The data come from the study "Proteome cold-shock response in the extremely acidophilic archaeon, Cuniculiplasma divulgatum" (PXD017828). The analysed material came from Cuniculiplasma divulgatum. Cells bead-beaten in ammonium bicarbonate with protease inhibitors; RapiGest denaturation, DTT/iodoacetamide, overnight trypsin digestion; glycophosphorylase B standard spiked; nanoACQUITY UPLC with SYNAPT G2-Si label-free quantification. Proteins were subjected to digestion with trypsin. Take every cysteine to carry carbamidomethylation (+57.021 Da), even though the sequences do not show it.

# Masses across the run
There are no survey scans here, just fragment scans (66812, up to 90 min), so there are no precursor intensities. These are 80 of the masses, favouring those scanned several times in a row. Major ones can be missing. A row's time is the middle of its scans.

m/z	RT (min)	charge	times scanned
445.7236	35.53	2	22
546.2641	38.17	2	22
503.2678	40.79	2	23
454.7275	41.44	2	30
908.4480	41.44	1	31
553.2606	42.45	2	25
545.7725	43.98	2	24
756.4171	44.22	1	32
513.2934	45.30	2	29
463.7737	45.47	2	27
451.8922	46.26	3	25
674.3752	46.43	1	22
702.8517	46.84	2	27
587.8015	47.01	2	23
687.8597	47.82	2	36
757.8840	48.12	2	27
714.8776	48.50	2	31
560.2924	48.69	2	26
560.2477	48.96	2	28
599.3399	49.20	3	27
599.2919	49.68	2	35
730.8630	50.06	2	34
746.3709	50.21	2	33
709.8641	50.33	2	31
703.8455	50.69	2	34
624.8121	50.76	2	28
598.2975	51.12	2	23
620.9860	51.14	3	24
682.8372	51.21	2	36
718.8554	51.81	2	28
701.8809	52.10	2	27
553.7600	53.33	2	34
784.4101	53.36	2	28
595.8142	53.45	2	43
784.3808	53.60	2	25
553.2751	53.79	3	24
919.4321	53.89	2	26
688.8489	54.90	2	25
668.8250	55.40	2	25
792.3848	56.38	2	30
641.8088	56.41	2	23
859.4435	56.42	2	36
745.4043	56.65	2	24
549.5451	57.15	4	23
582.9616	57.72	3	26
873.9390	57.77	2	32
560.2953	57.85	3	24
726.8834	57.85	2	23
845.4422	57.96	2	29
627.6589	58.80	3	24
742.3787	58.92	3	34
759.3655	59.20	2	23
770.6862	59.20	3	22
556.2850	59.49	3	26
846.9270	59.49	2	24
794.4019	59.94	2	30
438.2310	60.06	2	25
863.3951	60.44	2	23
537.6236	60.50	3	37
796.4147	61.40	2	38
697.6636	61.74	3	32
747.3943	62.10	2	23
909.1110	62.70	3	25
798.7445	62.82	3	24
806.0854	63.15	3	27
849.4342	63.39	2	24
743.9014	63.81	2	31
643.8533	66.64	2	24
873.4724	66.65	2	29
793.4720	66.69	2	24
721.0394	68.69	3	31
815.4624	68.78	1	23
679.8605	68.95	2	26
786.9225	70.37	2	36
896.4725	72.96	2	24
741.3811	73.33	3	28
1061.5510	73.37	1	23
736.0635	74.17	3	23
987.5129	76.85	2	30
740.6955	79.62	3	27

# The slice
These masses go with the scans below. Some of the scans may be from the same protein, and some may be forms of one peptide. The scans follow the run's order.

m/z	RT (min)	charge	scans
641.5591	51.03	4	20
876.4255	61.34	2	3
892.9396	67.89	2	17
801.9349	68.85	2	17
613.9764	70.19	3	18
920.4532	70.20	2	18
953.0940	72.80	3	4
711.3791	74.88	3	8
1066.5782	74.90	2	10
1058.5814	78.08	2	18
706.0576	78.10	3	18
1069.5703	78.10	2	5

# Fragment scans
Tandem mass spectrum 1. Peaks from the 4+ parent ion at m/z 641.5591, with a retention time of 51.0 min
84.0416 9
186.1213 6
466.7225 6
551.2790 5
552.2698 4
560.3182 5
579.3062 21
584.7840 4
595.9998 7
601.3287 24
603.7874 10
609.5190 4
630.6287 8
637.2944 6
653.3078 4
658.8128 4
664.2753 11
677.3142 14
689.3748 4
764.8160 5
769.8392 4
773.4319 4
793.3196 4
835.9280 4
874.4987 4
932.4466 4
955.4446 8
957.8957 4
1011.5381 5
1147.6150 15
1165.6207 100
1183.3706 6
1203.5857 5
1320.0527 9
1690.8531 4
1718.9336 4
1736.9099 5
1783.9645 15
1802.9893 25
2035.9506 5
Peaks accounted for: none made
Best hit: no reliable match

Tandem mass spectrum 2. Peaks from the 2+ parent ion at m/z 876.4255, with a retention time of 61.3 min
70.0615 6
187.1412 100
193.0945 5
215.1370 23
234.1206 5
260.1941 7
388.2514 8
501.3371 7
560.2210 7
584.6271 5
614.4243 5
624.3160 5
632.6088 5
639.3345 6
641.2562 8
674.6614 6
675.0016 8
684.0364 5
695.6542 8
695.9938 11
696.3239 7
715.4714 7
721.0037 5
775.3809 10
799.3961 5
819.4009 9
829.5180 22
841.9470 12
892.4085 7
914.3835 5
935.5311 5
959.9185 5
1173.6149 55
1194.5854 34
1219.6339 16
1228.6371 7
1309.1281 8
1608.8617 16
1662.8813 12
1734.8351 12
Peaks accounted for: none made
Best hit: SLASEAFAQIGDTENAK
Confidence: long shot
Alternative assignments: NYNFREKFSAM[Oxidation]LSK isolated at M+1 (long shot)
The evidence is split between these peptides.

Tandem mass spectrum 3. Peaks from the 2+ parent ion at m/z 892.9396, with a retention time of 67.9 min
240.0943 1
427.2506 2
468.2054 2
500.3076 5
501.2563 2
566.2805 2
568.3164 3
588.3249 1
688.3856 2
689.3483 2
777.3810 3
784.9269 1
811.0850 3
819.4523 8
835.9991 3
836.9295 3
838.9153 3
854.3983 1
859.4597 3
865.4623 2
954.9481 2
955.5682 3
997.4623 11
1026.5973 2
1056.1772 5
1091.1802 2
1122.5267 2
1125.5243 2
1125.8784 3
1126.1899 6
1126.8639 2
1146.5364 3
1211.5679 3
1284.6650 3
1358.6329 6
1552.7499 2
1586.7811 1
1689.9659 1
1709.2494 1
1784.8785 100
Peaks accounted for: y7 777.3810 | y9 +GY 997.4623 | y11 +DV 1211.5679 | y12 +F 1358.6329 | b4 427.2506 | b6 +FD 689.3483 | p 1784.8785
Best hit: VVDLFDVGYTDESGLR
Confidence: very likely

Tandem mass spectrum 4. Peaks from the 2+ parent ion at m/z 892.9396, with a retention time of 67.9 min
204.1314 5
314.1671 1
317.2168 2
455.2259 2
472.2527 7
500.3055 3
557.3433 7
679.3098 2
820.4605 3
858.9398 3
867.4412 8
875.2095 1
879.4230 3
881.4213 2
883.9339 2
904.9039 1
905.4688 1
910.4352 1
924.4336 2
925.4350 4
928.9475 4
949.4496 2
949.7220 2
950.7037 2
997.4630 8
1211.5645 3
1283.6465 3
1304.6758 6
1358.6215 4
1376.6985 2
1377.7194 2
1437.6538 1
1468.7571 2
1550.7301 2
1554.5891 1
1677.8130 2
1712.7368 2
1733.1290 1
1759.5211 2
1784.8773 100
The same precursor as scan 3 and at about the same time. The peaks in common include that scan's y9, y11 and y12.
Peaks accounted for: y9 997.4630 | y11 +DV 1211.5645 | y12 +F 1358.6215 | b3 +VVD 314.1671 | p-H2O(2+) 883.9339 | p 1784.8773
Best hit: VVDLFDVGYTDESGLR
Confidence: very likely

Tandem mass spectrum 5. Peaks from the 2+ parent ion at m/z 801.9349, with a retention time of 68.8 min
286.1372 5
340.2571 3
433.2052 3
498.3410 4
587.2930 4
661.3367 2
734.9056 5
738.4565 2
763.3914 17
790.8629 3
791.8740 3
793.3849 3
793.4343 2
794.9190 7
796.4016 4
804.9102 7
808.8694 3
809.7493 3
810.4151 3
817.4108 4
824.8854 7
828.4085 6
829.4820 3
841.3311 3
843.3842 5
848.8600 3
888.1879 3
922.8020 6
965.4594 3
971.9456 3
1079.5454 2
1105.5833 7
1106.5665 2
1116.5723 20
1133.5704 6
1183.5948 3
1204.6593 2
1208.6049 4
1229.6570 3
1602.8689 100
Peaks accounted for: y4 498.3410 | y9 1105.5833 | y10 +V 1204.6593 | b3 +IGD 286.1372 | b8-NH3 810.4151 | p-NH3(2+) 793.4343 | p 1602.8689
Best hit: IGDIVNNTFMPIIR
Confidence: very likely

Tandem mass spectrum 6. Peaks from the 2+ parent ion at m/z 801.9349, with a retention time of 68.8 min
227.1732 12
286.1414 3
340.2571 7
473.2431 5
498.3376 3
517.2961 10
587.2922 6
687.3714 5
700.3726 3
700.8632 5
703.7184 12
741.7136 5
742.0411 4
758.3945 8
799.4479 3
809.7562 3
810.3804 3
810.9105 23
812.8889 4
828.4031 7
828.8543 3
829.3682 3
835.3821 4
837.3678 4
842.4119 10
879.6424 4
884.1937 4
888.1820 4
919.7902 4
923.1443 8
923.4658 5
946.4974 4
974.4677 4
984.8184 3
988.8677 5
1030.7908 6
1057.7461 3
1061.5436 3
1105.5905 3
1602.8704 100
The same precursor as scan 5 and at about the same time. Shared peaks include scan 5's b3, y4 and y9.
Peaks accounted for: y4 498.3376 | y9 1105.5905 | b3 +IGD 286.1414 | p 1602.8704
Best hit: IGDIVNNTFMPIIR
Confidence: toss-up

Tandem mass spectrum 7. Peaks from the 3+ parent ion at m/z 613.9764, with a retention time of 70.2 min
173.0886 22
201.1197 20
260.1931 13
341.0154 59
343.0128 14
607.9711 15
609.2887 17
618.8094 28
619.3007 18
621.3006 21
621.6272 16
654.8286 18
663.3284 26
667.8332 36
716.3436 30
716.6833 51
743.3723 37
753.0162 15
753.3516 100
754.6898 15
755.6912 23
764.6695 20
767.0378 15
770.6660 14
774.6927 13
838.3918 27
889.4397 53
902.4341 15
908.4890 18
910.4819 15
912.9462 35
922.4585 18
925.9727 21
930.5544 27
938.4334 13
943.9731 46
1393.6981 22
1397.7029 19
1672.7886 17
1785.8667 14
Peaks accounted for: y5 609.2887 | y7 +TQ 838.3918 | y12 1397.7029 | b8 889.4397 | p-H2O(3+) 607.9711
Best hit: EIAEGFELLTQGEFEK
Confidence: very likely

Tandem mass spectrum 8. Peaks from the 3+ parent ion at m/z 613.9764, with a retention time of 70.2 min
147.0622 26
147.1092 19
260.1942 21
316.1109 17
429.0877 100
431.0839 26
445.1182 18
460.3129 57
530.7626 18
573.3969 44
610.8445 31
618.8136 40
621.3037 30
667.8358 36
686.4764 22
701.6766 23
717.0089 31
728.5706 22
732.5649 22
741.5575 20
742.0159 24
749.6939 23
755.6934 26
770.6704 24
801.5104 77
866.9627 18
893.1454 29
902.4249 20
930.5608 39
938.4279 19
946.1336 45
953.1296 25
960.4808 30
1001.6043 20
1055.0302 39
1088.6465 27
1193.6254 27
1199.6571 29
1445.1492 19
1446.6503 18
Peaks accounted for: y10 1193.6254
Best hit: EIAEGFELLTQGEFEK
Confidence: toss-up
Alternative assignments: TERMFLGGDRIEIM[Oxidation]R (long shot)
The evidence is split between these peptides.

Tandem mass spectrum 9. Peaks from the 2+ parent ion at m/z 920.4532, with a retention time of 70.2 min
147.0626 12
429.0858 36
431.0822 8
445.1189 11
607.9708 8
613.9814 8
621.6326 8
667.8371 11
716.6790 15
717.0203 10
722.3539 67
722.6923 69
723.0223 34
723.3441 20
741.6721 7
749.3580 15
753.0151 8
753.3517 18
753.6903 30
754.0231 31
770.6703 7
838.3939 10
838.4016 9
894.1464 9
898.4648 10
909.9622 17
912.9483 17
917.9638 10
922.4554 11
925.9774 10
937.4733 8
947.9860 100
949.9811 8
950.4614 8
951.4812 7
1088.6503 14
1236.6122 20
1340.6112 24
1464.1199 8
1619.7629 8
Peaks accounted for: y7 838.3939 | y8 +L 951.4812
Best hit: EIAEGFELLTQGEFEK
Confidence: toss-up

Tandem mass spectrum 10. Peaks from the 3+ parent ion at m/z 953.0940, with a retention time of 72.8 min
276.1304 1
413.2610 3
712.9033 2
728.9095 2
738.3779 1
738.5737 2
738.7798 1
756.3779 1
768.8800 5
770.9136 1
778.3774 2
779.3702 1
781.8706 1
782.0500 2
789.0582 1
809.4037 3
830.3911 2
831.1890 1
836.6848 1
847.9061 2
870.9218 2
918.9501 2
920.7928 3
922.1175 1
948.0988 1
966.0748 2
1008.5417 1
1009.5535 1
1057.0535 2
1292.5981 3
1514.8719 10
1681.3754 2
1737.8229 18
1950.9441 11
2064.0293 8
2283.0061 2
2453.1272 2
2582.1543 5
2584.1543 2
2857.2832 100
Peaks accounted for: y20 2283.0061 | y22 +GI 2453.1272 | y23 +E 2582.1543 | b2 +FQ 276.1304 | p 2857.2832
Best hit: FQEGIDVLEGAHSDEDPEYFLMMGK
Confidence: toss-up

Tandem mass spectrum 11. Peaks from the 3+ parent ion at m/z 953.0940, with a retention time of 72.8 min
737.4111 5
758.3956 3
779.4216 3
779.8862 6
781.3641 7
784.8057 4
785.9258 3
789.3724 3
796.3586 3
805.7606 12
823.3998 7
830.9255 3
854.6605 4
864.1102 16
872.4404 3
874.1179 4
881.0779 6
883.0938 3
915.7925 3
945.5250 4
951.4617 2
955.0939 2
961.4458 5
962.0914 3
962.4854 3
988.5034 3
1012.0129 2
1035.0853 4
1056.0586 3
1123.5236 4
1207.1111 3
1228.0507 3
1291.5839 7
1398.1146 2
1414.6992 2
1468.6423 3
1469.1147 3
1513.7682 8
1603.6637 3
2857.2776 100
Peaks accounted for: y23(2+) 1291.5839 | b7 789.3724 | p 2857.2776
Best hit: FQEGIDVLEGAHSDEDPEYFLMMGK
Confidence: toss-up

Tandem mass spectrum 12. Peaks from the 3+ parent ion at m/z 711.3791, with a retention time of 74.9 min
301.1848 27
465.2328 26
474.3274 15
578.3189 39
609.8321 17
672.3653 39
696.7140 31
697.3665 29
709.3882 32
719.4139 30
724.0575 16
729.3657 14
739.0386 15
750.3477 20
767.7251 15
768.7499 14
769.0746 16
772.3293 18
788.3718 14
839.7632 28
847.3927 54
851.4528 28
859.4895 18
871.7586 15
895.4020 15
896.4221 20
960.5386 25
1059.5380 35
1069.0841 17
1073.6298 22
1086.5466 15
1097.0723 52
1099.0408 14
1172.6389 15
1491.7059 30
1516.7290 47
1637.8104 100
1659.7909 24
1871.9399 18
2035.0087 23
Peaks accounted for: y4 474.3274 | y8 859.4895 | y9 +T 960.5386 | y10 +I 1073.6298 | b8 847.3927 | b10 +IV 1059.5380 | b11 +I 1172.6389
Best hit: M[Oxidation]LVDSLGDIVITNDGVTILK
Confidence: very likely

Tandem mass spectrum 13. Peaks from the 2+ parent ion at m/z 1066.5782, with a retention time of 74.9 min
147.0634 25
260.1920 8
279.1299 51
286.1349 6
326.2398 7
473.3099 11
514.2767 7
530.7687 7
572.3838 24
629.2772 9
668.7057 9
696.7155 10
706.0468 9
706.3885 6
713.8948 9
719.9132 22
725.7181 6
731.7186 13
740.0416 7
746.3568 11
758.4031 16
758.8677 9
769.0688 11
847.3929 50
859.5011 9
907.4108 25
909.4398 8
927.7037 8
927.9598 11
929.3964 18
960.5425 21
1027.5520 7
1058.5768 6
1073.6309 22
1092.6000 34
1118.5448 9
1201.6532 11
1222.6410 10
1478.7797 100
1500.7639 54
Same neutral mass as scan 12, in a different charge state and at about the same time. Recurring here: scan 12's b8, y8, y9 and y10.
Peaks accounted for: y8 859.5011 | y9 +T 960.5425 | y10 +I 1073.6309 | b8 847.3929
Best hit: M[Oxidation]LVDSLGDIVITNDGVTILK
Confidence: very likely

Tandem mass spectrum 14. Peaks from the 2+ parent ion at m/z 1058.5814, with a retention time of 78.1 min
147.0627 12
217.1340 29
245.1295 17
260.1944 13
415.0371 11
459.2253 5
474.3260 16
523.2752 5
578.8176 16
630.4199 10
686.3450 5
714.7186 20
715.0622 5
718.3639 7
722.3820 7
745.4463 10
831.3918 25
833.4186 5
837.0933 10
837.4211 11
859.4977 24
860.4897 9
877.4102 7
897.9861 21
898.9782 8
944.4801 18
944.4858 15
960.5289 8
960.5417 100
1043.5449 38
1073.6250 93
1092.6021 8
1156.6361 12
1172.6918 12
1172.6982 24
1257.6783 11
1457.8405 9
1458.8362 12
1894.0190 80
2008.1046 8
Relative to scan 12, the neutral mass is about 15.97 Da lighter. Recurring here: scan 12's y4, y8, y9 and y10.
Peaks accounted for: y2 +LK 260.1944 | y4 +TI 474.3260 | y6 +GV 630.4199 | y7 +D 745.4463 | y8 +N 859.4977 | y9 +T 960.5417 | y10 +I 1073.6250 | y11 +V 1172.6918 | y14 +GDI 1457.8405 | b2 +ML 245.1295 | b4 +VD 459.2253 | b8 831.3918 | b9 +I 944.4801 | b10 +V 1043.5449 | b11 +I 1156.6361 | b12 +T 1257.6783 | a2 217.1340 | y14 iso1 1458.8362
Best hit: MLVDSLGDIVITNDGVTILK
Confidence: near certain

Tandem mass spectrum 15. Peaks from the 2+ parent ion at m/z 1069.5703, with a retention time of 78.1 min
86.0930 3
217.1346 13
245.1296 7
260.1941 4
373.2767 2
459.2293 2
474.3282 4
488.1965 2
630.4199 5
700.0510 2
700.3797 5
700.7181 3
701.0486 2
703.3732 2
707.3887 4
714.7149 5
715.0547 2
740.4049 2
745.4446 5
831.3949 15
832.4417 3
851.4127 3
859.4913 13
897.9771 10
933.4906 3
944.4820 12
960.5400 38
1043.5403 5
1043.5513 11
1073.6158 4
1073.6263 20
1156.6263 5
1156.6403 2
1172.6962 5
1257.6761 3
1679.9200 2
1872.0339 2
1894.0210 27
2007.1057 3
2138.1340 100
Relative to scan 14, this peptide measures about 21.98 Da heavier. Recurring here: scan 14's y2, y4, y6, y7, y8, y9, y10 and y11.
Peaks accounted for: y2 +LK 260.1941 | y3 +I 373.2767 | y4 +T 474.3282 | y6 +GV 630.4199 | y7 +D 745.4446 | y8 +N 859.4913 | y9 +T 960.5400 | y10 +I 1073.6158 | y11 +V 1172.6962 | y14(2+) +GD[Cation:Na]I 740.4049 | y16 +SL 1679.9200 | y17(2+) +D 897.9771 | y18 +V 1894.0210 | y19 +L 2007.1057 | b2 +ML 245.1296 | b4 +VD 459.2293 | y13-NH3(2+) 703.3732 | a2 217.1346 | p 2138.1340
Best hit: MLVDSLGDIVITNDGVTILK and a sodium ion in place of a proton (+21.982 Da), position not fixed by the fragments
Confidence: very likely

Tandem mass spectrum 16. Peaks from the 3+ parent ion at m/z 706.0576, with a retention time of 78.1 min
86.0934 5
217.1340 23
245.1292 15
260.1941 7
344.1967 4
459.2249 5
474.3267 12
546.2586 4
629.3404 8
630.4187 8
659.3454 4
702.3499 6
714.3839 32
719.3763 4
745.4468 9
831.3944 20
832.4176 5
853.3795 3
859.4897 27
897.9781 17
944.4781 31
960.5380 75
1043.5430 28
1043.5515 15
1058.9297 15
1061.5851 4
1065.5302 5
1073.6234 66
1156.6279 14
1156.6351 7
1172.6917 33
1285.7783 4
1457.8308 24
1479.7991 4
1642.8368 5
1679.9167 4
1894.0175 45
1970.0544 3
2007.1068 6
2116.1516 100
Same neutral mass as scan 14, in a different charge state and at about the same time. Recurring here: that scan's y4, y6, y7, y8, y9, y10, y11 and y14.
Peaks accounted for: y2 +LK 260.1941 | y4 +TI 474.3267 | y6 +GV 630.4187 | y7 +D 745.4468 | y8 +N 859.4897 | y9 +T 960.5380 | y10 +I 1073.6234 | y11 +V 1172.6917 | y12 +I 1285.7783 | y14 +GD 1457.8308 | b2 +ML 245.1292 | b3 +V 344.1967 | b4 +D 459.2249 | b5 +S 546.2586 | b6 +L 659.3454 | b8 +GD 831.3944 | b9 +I 944.4781 | b10 +V 1043.5430 | b11 +I 1156.6279 | b16 1642.8368 | b19 +TIL 1970.0544 | a2 217.1340 | p 2116.1516
Best hit: MLVDSLGDIVITNDGVTILK
Confidence: near certain

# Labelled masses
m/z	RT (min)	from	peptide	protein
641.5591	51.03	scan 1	no label	-
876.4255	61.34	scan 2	SLASEAFAQIGDTENAK (only a guess)	TPR repeats containing protein (A0A1R4A6V7), if the peptide is right
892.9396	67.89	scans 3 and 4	VVDLFDVGYTDESGLR	prf1
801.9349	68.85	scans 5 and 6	IGDIVNNTFMPIIR	prf1
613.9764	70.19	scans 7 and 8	EIAEGFELLTQGEFEK	TPR repeats containing protein (A0A1R4A6V7)
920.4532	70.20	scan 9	EIAEGFELLTQGEFEK (uncertain)	TPR repeats containing protein (A0A1R4A6V7), if the peptide is right
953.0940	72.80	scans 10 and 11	FQEGIDVLEGAHSDEDPEYFLMMGK (uncertain)	TPR repeats containing protein (A0A1R4A6V7), if the peptide is right
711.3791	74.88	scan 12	M[Oxidation]LVDSLGDIVITNDGVTILK	Thermosome subunit beta (A0A1N5T5J7)
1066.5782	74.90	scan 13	M[Oxidation]LVDSLGDIVITNDGVTILK	Thermosome subunit beta (A0A1N5T5J7)
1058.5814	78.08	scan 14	MLVDSLGDIVITNDGVTILK	Thermosome subunit beta (A0A1N5T5J7)
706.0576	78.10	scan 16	MLVDSLGDIVITNDGVTILK	Thermosome subunit beta (A0A1N5T5J7)
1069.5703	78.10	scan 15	MLVDSLGDIVITNDGVTILK, carrying a sodium ion in place of a proton (+21.982 Da) at an undetermined site	Thermosome subunit beta (A0A1N5T5J7)

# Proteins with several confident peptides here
- Scans 3, 4 and 5: 2 peptides of Peptide chain release factor subunit 1 (prf1, A0A1N5VGS6). These scans cover residues 201-214 and 245-260 of its 412 residues. Scan 6 may belong here too.